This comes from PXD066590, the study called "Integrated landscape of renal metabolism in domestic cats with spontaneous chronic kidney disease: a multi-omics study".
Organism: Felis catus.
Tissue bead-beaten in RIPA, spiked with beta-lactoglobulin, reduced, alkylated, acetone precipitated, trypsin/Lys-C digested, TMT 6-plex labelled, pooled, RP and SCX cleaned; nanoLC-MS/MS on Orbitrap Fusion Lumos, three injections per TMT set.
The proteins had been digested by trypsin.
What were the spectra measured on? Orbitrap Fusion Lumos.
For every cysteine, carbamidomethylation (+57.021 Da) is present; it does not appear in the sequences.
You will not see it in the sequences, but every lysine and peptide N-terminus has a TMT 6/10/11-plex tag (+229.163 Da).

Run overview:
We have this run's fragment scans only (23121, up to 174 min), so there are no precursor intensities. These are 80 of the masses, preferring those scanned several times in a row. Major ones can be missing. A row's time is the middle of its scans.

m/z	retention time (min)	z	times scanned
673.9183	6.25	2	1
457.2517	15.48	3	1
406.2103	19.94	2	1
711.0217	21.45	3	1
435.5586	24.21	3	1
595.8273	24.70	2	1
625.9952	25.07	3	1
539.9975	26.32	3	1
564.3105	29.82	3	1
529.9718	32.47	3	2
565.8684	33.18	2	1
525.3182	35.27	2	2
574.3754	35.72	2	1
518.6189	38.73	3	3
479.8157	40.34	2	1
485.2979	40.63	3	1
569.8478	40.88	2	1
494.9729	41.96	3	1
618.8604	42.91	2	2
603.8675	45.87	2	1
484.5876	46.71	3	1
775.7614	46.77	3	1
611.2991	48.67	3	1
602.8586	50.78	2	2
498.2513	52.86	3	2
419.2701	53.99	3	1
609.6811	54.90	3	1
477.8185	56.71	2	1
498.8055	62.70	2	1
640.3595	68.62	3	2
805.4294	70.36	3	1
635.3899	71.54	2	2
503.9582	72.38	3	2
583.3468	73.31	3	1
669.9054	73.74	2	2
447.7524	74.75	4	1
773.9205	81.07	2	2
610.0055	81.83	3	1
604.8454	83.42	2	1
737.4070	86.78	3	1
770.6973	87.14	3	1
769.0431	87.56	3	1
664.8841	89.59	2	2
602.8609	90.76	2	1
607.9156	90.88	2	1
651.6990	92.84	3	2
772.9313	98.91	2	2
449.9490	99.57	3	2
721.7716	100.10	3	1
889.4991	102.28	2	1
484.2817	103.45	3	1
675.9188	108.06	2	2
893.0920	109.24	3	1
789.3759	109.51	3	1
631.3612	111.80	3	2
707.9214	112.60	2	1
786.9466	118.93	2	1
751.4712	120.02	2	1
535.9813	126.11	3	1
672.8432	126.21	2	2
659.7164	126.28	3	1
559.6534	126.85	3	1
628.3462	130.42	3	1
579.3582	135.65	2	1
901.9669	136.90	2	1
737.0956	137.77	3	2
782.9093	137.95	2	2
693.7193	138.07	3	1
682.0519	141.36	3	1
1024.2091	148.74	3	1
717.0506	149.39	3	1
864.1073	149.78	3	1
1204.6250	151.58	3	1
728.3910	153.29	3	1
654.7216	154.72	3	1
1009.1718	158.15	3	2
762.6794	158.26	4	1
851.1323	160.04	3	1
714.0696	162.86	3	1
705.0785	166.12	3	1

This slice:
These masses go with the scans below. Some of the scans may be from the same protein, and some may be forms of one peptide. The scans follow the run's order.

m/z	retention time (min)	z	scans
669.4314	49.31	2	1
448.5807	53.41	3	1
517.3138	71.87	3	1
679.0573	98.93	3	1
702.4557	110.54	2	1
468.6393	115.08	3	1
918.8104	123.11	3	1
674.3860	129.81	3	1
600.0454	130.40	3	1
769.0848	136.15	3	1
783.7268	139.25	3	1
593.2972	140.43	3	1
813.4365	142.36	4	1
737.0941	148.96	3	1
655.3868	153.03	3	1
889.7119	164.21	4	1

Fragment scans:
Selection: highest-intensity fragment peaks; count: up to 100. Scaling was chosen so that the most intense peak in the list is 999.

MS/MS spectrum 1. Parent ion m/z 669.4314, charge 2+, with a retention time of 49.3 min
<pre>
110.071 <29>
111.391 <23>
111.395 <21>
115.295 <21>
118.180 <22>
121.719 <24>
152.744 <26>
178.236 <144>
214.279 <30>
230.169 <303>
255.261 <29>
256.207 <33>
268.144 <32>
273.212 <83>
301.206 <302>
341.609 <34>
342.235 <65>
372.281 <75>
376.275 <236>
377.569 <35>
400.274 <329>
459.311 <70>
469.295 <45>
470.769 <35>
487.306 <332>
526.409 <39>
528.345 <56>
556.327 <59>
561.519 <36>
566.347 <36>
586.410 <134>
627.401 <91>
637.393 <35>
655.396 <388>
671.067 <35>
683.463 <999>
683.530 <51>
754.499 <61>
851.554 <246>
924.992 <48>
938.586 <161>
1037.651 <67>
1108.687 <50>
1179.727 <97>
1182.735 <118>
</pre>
Hits: {"AVSPAPPIK": "very strong, 99%"}
From: NADH dehydrogenase [ubiquinone] 1 alpha subcomplex subunit 7 (A0ABI8ASG2)
Interpreted peaks: 230.169 is whole tag | 273.212 is a1 | 301.206 is b1 | 342.235 is y4^2+ | 372.281 is a2 | 376.275 is y1 | 400.274 is b2 | 459.311 is a3 | 469.295 is b3-H2O | 487.306 is b3 | 566.347 is b4-H2O | 586.410 is y3 | 627.401 is a5 | 655.396 is b5 | 683.463 is y4 | 754.499 is y5 | 851.554 is y6 | 938.586 is y7 | 1037.651 is y8

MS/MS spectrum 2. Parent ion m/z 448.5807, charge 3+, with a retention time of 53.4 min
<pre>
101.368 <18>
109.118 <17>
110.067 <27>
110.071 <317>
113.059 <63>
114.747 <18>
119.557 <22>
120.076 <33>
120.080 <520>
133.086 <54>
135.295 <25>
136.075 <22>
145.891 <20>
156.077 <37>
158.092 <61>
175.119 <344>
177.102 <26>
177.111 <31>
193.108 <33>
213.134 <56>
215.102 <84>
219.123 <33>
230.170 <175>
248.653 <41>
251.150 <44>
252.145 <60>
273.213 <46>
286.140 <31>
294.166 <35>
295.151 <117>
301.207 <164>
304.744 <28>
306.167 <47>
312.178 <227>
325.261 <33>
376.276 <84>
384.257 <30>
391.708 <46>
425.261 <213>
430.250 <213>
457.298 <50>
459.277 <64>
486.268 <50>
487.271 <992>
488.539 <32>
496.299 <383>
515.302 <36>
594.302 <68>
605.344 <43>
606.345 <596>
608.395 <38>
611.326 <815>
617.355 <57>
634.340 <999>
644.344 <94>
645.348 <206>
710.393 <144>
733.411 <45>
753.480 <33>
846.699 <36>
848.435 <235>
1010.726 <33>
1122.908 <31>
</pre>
Hits: {"AEGFVDALHR": "very strong, 99%"}
From: K Homology domain-containing protein (FUBP3, A0ABI8APQ5)
Interpreted peaks: 110.071 is imm. H | 120.080 is imm. F | 158.092 is y1-NH3 | 175.119 is y1 | 213.134 is y3^2+ | 215.102 is int. VD | 230.170 is whole tag | 248.653 is y4^2+ | 251.150 is int. LH | 273.213 is a1 | 286.140 is int. VDA | 294.166 is y2-H2O | 295.151 is y2-NH3 | 301.207 is b1 | 306.167 is y5^2+ | 312.178 is y2 | 425.261 is y3 | 430.250 is b2 | 459.277 is a3 | 487.271 is b3 | 496.299 is y4 | 594.302 is y5-NH3 | 606.345 is a4 | 611.326 is y5 | 634.340 is b4 | 710.393 is y6 | 733.411 is b5 | 848.435 is b6

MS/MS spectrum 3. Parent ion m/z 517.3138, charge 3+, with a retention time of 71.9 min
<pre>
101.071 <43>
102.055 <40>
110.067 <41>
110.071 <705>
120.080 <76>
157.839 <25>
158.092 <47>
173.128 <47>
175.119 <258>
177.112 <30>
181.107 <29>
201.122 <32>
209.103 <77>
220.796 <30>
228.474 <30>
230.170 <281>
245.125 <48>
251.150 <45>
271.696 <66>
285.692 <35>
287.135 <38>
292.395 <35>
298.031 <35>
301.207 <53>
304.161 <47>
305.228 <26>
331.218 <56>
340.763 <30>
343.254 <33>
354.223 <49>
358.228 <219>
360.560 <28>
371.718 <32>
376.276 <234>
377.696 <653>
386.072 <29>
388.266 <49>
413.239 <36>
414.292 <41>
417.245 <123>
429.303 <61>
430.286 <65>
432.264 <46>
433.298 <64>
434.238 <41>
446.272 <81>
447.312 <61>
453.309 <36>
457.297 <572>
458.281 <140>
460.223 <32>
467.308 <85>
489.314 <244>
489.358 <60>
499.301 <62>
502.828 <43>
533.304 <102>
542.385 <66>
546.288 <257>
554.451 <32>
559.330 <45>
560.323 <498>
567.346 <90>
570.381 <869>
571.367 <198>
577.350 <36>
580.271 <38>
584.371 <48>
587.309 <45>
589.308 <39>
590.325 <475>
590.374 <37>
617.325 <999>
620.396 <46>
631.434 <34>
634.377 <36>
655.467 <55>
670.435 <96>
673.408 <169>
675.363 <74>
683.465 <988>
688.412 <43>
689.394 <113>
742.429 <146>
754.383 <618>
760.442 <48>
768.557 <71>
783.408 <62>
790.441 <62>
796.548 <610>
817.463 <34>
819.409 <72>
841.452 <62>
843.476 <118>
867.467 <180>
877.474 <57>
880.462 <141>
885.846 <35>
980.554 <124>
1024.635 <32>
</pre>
Hits: {"QVILLHAELER": "very strong, 99%"}
From: Dephospho-CoA kinase domain containing (DCAKD, A0ABI7WYV4)
Interpreted peaks: 101.071 is imm. Q | 102.055 is imm. E | 110.071 is imm. H | 158.092 is y1-NH3 | 175.119 is y1 | 181.107 is int. HA-CO | 209.103 is int. HA | 230.170 is whole tag | 251.150 is int. LH | 287.135 is y2-NH3 | 304.161 is y2 | 358.228 is b1 | 377.696 is y6^2+ | 417.245 is y3 | 429.303 is a2 | 434.238 is y7^2+ | 457.297 is b2 | 467.308 is b6^2+ | 502.828 is b7^2+ | 542.385 is a3 | 546.288 is y4 | 567.346 is b8^2+ | 570.381 is b3 | 617.325 is y5 | 655.467 is a4 | 683.465 is b4 | 688.412 is b10^2+ | 754.383 is y6 | 768.557 is a5 | 796.548 is b5 | 867.467 is y7 | 980.554 is y8

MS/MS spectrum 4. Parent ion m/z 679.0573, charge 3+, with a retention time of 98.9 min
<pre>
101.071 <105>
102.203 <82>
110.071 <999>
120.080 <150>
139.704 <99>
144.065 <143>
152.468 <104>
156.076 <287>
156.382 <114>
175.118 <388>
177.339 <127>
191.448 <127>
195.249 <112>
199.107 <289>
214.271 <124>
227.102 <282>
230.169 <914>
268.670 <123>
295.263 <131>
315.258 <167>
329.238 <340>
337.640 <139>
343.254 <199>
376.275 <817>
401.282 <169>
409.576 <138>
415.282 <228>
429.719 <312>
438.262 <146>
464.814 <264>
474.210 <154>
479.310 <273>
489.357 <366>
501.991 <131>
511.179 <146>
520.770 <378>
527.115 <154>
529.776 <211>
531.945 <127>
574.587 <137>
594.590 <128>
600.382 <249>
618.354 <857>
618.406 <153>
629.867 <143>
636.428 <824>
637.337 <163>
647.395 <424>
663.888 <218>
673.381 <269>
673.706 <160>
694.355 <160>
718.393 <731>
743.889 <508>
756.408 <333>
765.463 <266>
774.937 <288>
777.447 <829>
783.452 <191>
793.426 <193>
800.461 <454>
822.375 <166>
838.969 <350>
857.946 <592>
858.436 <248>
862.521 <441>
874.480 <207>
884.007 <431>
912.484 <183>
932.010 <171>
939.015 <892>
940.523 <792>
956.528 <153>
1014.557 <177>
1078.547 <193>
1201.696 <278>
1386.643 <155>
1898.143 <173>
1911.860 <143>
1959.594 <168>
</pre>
Hits: {"LKEQYDAELQALR": "very strong, 99%"}
From: Myosin tail domain-containing protein (CGNL1, A0ABI7Y6B5)
Interpreted peaks: 101.071 is imm. Q | 175.118 is y1 | 230.169 is whole tag | 315.258 is a1 | 343.254 is b1 | 415.282 is b3^2+ | 479.310 is b4^2+ | 600.382 is y5 | 618.354 is b6^2+ | 673.381 is precursor-NH3^3+ | 718.393 is b8^2+ | 774.937 is b9^2+ | 800.461 is y7 | 838.969 is b10^2+ | 874.480 is b11^2+ | 1078.547 is y9

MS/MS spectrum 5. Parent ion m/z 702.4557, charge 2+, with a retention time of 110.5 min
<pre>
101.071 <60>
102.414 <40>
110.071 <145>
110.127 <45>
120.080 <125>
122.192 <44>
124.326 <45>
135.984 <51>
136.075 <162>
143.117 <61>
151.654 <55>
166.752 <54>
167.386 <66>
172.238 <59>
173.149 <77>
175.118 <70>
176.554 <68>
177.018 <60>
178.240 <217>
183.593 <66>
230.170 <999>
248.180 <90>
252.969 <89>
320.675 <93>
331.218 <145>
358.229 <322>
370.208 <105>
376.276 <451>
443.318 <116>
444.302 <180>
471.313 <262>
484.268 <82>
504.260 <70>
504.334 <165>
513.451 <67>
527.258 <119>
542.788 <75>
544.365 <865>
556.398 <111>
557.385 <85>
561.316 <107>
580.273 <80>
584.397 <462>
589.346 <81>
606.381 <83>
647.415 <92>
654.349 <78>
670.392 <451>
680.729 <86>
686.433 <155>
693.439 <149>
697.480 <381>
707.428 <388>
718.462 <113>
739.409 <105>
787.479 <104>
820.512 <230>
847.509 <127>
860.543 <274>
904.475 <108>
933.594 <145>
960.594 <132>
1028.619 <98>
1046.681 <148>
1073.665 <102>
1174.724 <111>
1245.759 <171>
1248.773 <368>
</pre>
Hits: {"QLLLYPAK": "very strong, 99%"}
From: Coronin (LOC101093982, A0ABI7WHQ9)
Interpreted peaks: 101.071 is imm. Q | 136.075 is imm. Y | 230.170 is whole tag | 358.229 is b1 | 376.276 is y1 | 443.318 is a2 | 471.313 is b2 | 544.365 is y3 | 556.398 is a3 | 584.397 is b3 | 697.480 is b4 | 707.428 is y4 | 820.512 is y5 | 860.543 is b5 | 933.594 is y6 | 1046.681 is y7

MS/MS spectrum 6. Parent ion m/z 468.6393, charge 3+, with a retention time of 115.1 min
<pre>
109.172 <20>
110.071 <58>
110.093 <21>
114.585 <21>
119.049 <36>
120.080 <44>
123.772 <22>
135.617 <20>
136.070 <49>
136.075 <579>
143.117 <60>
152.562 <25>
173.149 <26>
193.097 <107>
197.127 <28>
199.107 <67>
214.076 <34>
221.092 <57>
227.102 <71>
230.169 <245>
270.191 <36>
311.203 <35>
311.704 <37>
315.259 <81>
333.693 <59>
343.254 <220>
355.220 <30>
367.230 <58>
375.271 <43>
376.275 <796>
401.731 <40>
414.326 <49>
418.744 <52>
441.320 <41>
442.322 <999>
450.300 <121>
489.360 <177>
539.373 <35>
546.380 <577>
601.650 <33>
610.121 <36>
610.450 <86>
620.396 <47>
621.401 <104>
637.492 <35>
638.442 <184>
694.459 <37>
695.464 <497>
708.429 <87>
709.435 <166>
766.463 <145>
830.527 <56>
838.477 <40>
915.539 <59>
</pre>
Hits: {"LVPVGYGIK": "very strong, 99%"}
From: Elongation factor 1-beta (EEF1B2, A0ABI7ZC41)
Interpreted peaks: 136.075 is imm. Y | 193.097 is int. GY-CO | 197.127 is int. VP | 221.092 is int. GY | 230.169 is whole tag | 315.259 is a1 | 343.254 is b1 | 376.275 is y1 | 414.326 is a2 | 442.322 is b2 | 489.360 is y2 | 539.373 is b3 | 546.380 is y3 | 610.450 is a4 | 638.442 is b4 | 695.464 is b5 | 766.463 is y5

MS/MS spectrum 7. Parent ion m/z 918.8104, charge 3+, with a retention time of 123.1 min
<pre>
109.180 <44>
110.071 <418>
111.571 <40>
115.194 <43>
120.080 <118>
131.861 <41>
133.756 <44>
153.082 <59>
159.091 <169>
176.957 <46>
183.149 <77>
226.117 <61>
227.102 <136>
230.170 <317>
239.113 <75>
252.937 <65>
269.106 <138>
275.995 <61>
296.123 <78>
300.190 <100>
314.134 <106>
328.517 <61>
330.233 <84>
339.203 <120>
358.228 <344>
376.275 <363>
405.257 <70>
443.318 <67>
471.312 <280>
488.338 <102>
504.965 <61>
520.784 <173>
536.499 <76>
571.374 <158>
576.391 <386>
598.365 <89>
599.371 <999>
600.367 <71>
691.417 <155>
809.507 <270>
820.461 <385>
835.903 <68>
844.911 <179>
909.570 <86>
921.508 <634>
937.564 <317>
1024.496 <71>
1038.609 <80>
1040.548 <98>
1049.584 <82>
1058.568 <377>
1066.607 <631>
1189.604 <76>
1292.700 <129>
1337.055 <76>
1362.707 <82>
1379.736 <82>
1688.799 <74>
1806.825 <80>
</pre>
Hits: {"QLQPLQEPESWMHTEDSLK": "very strong, 99%"}
From: MHC class I-like antigen recognition-like domain-containing protein (PROCR, A0ABI8A1V8)
Interpreted peaks: 110.071 is imm. H | 159.091 is imm. W | 226.117 is int. QP | 227.102 is int. EP | 230.170 is whole tag | 239.113 is int. HT | 269.106 is int. MH | 296.123 is int. PES-H2O | 314.134 is int. PES | 330.233 is a1 | 339.203 is int. LQP | 358.228 is b1 | 376.275 is y1 | 443.318 is a2 | 471.312 is b2 | 520.784 is y7-H2O^2+ | 571.374 is a3 | 576.391 is y3 | 599.371 is b3 | 691.417 is y4 | 809.507 is b5 | 820.461 is y5 | 835.903 is y12-H2O^2+ | 844.911 is y12^2+ | 909.570 is a6 | 921.508 is y6 | 937.564 is b6 | 1038.609 is a7 | 1040.548 is y7-H2O | 1049.584 is b7-NH3 | 1058.568 is y7 | 1066.607 is b7 | 1189.604 is y8 | 1292.700 is b9 | 1362.707 is b10-NH3 | 1379.736 is b10 | 1688.799 is y12

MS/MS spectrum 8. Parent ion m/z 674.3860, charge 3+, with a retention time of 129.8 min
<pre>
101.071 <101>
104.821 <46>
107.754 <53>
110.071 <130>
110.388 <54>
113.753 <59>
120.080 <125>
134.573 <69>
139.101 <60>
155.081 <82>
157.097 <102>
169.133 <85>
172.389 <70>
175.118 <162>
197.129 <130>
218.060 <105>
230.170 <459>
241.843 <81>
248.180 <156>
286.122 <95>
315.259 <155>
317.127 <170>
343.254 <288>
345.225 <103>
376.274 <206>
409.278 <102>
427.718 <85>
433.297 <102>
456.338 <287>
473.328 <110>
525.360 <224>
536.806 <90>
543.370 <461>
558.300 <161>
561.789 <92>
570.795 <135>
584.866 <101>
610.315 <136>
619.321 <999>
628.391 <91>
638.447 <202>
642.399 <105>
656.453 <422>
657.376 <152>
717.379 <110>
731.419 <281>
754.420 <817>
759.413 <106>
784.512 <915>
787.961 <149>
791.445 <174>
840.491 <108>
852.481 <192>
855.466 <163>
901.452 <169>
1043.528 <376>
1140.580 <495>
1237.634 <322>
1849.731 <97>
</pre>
Hits: {"LISLQPPGMTPVSQAPR": "very strong, 99%"}
From: Coronin (LOC101093982, A0ABI7WHQ9)
Interpreted peaks: 101.071 is imm. Q | 155.081 is int. PG | 169.133 is int. PV-CO | 175.118 is y1 | 197.129 is int. PV | 230.170 is whole tag | 286.122 is int. PGM | 315.259 is a1 | 343.254 is b1 | 456.338 is b2 | 525.360 is b3-H2O | 543.370 is b3 | 558.300 is y5 | 561.789 is y11-H2O^2+ | 570.795 is y11^2+ | 610.315 is y12-H2O^2+ | 619.321 is y12^2+ | 638.447 is b4-H2O | 656.453 is b4 | 754.420 is y7 | 784.512 is b5 | 855.466 is y8 | 1043.528 is y10 | 1140.580 is y11 | 1237.634 is y12

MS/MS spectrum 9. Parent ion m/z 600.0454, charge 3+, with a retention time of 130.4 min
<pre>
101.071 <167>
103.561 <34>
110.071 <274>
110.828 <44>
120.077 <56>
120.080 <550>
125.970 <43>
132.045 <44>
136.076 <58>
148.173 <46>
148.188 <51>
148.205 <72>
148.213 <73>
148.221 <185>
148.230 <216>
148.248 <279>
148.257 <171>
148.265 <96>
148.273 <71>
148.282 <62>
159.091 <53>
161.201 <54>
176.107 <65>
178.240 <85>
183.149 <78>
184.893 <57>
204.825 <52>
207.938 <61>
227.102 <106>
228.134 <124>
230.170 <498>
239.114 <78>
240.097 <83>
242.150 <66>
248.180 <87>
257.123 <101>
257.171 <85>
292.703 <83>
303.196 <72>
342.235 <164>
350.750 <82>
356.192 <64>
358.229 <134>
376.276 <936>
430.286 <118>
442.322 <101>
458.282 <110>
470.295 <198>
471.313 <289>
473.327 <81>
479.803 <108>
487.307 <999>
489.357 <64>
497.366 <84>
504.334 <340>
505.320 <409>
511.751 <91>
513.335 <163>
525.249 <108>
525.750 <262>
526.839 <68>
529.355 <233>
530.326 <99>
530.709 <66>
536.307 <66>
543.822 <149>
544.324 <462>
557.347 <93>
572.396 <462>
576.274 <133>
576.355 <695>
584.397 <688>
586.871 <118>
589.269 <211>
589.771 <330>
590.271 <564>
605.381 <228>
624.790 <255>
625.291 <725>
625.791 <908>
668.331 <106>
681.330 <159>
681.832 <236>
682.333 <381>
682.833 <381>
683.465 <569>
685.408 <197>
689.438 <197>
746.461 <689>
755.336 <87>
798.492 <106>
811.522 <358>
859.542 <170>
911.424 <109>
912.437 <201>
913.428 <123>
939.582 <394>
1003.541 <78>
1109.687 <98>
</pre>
Hits: {"QLLVQQLGLAEK": "very strong, 99%"}
From: Rho guanine nucleotide exchange factor 12 (ARHGEF12, M3X136)
Interpreted peaks: 101.071 is imm. Q | 230.170 is whole tag | 242.150 is int. GLA | 356.192 is int. VQQ | 358.229 is b1 | 376.276 is y1 | 471.313 is b2 | 487.307 is y2-H2O | 505.320 is y2 | 576.355 is y3 | 584.397 is b3 | 683.465 is b4 | 689.438 is y4 | 746.461 is y5 | 811.522 is b5 | 859.542 is y6 | 939.582 is b6 | 1109.687 is b8

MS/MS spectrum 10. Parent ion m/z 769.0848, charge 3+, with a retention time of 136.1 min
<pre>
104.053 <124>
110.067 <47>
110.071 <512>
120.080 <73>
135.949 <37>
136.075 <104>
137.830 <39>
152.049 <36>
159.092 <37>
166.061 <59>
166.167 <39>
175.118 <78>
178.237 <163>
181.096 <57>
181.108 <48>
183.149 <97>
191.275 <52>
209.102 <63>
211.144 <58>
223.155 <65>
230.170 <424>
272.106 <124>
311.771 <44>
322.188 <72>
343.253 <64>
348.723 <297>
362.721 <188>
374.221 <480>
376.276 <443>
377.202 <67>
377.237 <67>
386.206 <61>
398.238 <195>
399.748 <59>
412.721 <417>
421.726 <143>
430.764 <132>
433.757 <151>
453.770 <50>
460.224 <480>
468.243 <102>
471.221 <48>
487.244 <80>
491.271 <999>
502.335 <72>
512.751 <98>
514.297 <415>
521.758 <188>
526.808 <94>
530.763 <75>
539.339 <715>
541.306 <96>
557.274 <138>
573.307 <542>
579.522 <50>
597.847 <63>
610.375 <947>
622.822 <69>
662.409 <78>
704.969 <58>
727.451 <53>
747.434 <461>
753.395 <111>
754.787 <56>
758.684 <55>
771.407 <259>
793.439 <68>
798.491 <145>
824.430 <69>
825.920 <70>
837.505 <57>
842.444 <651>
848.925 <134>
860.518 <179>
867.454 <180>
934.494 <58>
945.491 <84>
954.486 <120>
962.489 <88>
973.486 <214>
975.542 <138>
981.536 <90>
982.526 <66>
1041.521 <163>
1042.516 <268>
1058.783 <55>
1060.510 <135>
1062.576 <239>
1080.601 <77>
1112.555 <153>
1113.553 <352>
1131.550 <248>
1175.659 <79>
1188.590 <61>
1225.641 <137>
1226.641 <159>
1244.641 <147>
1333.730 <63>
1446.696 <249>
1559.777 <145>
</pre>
Hits: {"FHPLAADVLASSSYDLTIR": "very strong, 99%"}
From: Coronin (LOC101093982, A0ABI7WHQ9)
Interpreted peaks: 110.071 is imm. H | 120.080 is imm. F | 136.075 is imm. Y | 175.118 is y1 | 230.170 is whole tag | 362.721 is b4^2+ | 377.237 is b1 | 398.238 is b5^2+ | 433.757 is b6^2+ | 468.243 is int. PLAAD | 491.271 is b7^2+ | 502.335 is y4 | 512.751 is y9-NH3^2+ | 514.297 is b2 | 867.454 is y7 | 954.486 is y8 | 981.536 is b7 | 1041.521 is y9 | 1080.601 is b8 | 1112.555 is y10 | 1225.641 is y11 | 1226.641 is y11 iso1

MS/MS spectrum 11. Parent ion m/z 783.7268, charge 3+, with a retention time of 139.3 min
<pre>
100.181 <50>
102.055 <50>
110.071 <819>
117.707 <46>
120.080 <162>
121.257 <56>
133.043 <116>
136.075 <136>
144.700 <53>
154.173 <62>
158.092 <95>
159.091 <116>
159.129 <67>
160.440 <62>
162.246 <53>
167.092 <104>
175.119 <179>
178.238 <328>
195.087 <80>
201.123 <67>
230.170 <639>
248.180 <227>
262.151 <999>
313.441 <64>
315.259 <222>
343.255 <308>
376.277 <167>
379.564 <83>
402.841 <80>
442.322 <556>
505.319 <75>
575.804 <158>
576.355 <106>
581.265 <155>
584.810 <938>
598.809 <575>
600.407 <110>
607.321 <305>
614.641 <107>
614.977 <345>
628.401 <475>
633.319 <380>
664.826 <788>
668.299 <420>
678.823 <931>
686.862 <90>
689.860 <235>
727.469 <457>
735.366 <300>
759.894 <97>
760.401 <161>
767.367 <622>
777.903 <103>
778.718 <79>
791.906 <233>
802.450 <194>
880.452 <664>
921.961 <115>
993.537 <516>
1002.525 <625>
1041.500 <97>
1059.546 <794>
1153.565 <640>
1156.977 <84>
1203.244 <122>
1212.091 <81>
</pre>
Hits: {"IVWVCDGHCLLVSGFDSR": "very strong, 99%"}
From: Coronin (LOC101093982, A0ABI7WHQ9)
Interpreted peaks: 110.071 is imm. H | 120.080 is imm. F | 133.043 is imm. C(cam) | 158.092 is y1-NH3 | 159.091 is imm. W | 167.092 is int. GH-CO | 175.119 is y1 | 195.087 is int. GH | 230.170 is whole tag | 262.151 is y2 | 315.259 is a1 | 343.255 is b1 | 442.322 is b2 | 581.265 is y5 | 598.809 is b8^2+ | 600.407 is a3 | 628.401 is b3 | 668.299 is y6 | 678.823 is b9^2+ | 727.469 is b4 | 735.366 is b10^2+ | 767.367 is y7 | 791.906 is b11^2+ | 880.452 is y8 | 993.537 is y9 | 1002.525 is b6 | 1059.546 is b7 | 1153.565 is y10

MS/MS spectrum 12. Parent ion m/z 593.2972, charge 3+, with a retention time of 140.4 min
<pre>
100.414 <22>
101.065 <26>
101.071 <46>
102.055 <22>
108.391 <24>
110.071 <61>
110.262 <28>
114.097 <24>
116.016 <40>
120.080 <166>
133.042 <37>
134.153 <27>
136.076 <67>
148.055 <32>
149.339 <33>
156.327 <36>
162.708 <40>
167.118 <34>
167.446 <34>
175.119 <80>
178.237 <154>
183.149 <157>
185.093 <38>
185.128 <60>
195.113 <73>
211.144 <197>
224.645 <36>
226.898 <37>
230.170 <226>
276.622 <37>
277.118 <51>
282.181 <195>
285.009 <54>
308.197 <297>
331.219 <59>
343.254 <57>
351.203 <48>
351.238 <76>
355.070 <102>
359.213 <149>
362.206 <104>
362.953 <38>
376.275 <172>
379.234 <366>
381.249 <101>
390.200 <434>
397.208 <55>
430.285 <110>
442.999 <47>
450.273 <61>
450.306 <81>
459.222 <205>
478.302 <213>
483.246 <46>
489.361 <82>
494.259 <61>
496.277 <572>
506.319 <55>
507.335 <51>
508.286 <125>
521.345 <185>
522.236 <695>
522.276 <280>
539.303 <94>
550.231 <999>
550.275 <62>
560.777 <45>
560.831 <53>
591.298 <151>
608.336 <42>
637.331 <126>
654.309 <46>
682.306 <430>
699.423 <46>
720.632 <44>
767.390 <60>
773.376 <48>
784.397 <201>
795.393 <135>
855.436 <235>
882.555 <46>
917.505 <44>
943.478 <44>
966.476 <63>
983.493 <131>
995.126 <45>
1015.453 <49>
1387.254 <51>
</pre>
Hits: {"EYCIQAFESFVR": "very strong, 99%"}
From: TATA-binding protein interacting (TIP20) domain-containing protein (CAND1, A0ABI7XIP5)
Interpreted peaks: 101.071 is imm. Q | 102.055 is imm. E | 120.080 is imm. F | 133.042 is imm. C(cam) | 136.076 is imm. Y | 175.119 is y1 | 230.170 is whole tag | 331.219 is a1 | 359.213 is b1 | 483.246 is y8-H2O^2+ | 508.286 is y4 | 522.276 is b2 | 637.331 is y5 | 654.309 is a3 | 682.306 is b3 | 784.397 is y6 | 795.393 is b4 | 855.436 is y7 | 966.476 is y8-NH3 | 983.493 is y8

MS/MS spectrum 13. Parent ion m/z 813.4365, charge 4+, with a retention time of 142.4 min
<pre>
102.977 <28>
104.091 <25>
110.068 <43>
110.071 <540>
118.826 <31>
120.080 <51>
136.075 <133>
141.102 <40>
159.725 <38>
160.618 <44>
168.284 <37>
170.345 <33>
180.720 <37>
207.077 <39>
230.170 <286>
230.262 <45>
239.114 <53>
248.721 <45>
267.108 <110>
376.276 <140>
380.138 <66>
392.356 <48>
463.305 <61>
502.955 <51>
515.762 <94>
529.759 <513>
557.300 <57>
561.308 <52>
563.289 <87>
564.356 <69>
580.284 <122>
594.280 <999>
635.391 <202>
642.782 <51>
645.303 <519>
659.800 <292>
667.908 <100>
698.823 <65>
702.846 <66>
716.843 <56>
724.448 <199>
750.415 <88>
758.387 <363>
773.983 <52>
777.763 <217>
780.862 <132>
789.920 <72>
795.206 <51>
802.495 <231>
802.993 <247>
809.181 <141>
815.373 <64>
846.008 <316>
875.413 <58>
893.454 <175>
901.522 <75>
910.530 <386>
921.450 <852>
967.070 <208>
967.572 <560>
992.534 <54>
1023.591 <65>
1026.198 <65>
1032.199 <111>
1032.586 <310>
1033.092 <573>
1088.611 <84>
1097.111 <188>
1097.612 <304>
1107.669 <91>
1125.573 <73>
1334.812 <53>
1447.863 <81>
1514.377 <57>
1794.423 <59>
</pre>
Hits: {"EGNDLYHEMIESGVINLKDATSK": "very strong, 99%"}
From: ATP synthase subunit beta (ATP5F1B, A0ABI7XJT4)
Interpreted peaks: 110.071 is imm. H | 136.075 is imm. Y | 230.170 is whole tag | 239.114 is int. HE-CO | 267.108 is int. HE | 376.276 is y1 | 463.305 is y2 | 529.759 is b7^2+ | 564.356 is y3 | 594.280 is b8^2+ | 635.391 is y4 | 645.303 is b4 | 659.800 is b9^2+ | 667.908 is y8^2+ | 724.448 is y9^2+ | 750.415 is y5 | 758.387 is b5 | 773.983 is y10^2+ | 780.862 is b11^2+ | 802.495 is y11^2+ | 802.993 is y11^2+ iso1 | 809.181 is precursor-NH3^4+ | 815.373 is b12-H2O^2+ | 846.008 is y12^2+ | 893.454 is a6 | 901.522 is y13-H2O^2+ | 910.530 is y13^2+ | 921.450 is b6 | 967.070 is y14^2+ | 1023.591 is y15-H2O^2+ | 1032.586 is y15^2+ | 1033.092 is y15^2+ iso1 | 1097.111 is y16^2+ | 1097.612 is y16^2+ iso1 | 1107.669 is y6 | 1334.812 is y8

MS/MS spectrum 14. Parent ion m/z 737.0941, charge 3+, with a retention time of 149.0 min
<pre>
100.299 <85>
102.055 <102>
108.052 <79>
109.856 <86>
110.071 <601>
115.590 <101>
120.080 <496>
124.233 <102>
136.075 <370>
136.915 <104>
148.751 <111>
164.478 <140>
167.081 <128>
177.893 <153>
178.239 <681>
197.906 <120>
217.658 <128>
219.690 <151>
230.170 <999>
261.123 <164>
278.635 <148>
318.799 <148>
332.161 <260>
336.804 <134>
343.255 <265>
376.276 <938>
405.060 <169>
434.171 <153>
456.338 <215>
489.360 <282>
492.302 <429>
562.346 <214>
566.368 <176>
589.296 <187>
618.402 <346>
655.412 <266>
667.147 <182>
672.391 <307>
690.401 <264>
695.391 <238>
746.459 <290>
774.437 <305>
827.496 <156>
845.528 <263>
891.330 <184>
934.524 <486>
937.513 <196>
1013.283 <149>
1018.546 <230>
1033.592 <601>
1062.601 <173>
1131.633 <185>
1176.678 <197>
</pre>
Hits: {"YVPTPFVPYAVQELK": "very strong, 99%"}
From: Phosphoglucomutase 2 like 1 (PGM2L1, A0ABI7YCV8)
Interpreted peaks: 102.055 is imm. E | 120.080 is imm. F | 136.075 is imm. Y | 230.170 is whole tag | 332.161 is int. PYA | 376.276 is y1 | 489.360 is y2 | 492.302 is b2 | 618.402 is y3 | 672.391 is b4-H2O | 690.401 is b4 | 746.459 is y4 | 845.528 is y5 | 934.524 is b6 | 1033.592 is b7 | 1062.601 is y7-NH3 | 1176.678 is y8

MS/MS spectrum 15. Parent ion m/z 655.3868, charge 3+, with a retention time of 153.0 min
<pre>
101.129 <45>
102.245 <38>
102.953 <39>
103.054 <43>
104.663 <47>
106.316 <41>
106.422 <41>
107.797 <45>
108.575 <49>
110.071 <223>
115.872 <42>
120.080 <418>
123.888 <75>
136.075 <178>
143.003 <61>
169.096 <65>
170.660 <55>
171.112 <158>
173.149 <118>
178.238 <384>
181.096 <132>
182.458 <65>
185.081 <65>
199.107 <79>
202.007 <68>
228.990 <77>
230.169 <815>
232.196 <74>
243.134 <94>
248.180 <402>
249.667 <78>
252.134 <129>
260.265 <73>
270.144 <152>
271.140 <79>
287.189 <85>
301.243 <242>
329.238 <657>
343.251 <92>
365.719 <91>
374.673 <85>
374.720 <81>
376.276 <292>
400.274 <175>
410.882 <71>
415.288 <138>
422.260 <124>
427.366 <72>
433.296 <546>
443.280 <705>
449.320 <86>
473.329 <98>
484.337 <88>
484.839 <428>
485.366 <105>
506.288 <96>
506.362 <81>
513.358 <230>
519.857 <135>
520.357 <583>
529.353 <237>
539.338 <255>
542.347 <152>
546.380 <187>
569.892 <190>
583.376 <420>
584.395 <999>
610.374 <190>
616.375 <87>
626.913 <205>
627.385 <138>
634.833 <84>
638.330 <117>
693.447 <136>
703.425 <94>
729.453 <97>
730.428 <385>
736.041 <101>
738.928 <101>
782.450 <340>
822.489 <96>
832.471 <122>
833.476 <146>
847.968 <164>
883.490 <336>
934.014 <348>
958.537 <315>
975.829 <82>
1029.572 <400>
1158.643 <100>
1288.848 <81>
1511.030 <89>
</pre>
Hits: {"SVISGGLDALEFIGK": "very strong, 98%"}
From: Family with sequence similarity 114 member A2 (FAM114A2, A0ABI7X1I5)
Interpreted peaks: 120.080 is imm. F | 230.169 is whole tag | 376.276 is y1 | 415.288 is y2-H2O | 433.296 is y2 | 529.353 is b3 | 546.380 is y3 | 693.447 is y4 | 730.428 is b6 | 822.489 is y5 | 958.537 is b8 | 1029.572 is b9

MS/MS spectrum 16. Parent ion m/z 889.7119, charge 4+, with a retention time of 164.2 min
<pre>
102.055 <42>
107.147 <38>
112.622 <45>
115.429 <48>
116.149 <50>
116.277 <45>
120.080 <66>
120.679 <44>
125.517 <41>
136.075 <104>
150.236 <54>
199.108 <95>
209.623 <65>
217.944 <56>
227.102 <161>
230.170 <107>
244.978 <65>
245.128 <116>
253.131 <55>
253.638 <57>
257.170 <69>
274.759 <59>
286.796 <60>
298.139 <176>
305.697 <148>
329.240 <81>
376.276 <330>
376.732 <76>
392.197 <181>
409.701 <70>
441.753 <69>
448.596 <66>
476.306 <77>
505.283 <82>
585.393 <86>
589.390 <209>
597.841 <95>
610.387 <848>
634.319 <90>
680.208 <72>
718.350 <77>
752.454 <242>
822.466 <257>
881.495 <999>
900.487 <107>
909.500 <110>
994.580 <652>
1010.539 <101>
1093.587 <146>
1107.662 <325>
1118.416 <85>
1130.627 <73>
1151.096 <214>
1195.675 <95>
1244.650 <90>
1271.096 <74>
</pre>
Hits: {"VFLYELLPEAPFFLECNSFTSPDPHK": "very strong, 99%"}
From: Coronin (LOC101093982, A0ABI7WHQ9)
Interpreted peaks: 102.055 is imm. E | 120.080 is imm. F | 136.075 is imm. Y | 199.108 is int. PE-CO | 227.102 is int. PE | 230.170 is whole tag | 245.128 is int. PF | 257.170 is y2^2+ | 298.139 is int. PEA | 305.697 is y3^2+ | 329.240 is b1 | 376.276 is y1 | 392.197 is int. PFF | 476.306 is b2 | 505.283 is int. PFFL | 589.390 is b3 | 610.387 is y3 | 634.319 is int. PFFLE | 752.454 is b4 | 822.466 is y5 | 881.495 is b5 | 909.500 is y6 | 994.580 is b6 | 1010.539 is y7 | 1107.662 is b7 | 1244.650 is y9

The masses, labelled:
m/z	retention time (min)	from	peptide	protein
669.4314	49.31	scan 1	AVSPAPPIK	NADH dehydrogenase [ubiquinone] 1 alpha subcomplex subunit 7 (A0ABI8ASG2)
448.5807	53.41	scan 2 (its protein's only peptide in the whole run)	AEGFVDALHR	FUBP3 (rests on one peptide)
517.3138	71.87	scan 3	QVILLHAELER	DCAKD
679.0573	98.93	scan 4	LKEQYDAELQALR	CGNL1
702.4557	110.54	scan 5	QLLLYPAK	Coronin (A0ABI7WHQ9)
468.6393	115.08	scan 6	LVPVGYGIK	EEF1B2
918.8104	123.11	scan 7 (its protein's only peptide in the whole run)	QLQPLQEPESWMHTEDSLK	PROCR (rests on one peptide)
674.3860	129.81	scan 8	LISLQPPGMTPVSQAPR	Coronin (A0ABI7WHQ9)
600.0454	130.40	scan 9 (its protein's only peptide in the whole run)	QLLVQQLGLAEK	ARHGEF12 (rests on one peptide)
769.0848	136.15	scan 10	FHPLAADVLASSSYDLTIR	Coronin (A0ABI7WHQ9)
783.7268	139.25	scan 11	IVWVCDGHCLLVSGFDSR	Coronin (A0ABI7WHQ9)
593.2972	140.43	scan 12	EYCIQAFESFVR	CAND1
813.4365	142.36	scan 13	EGNDLYHEMIESGVINLKDATSK	ATP5F1B
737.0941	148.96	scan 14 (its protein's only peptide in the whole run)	YVPTPFVPYAVQELK	PGM2L1 (rests on one peptide)
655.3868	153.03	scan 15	SVISGGLDALEFIGK	FAM114A2
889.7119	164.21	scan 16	VFLYELLPEAPFFLECNSFTSPDPHK	Coronin (A0ABI7WHQ9)

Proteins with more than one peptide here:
- Scans 5, 8, 10, 11 and 16: 5 peptides of Coronin (LOC101093982, A0ABI7WHQ9). These scans cover residues 600-618, 685-702, 706-713, 753-778 and 852-868 of its 925 residues.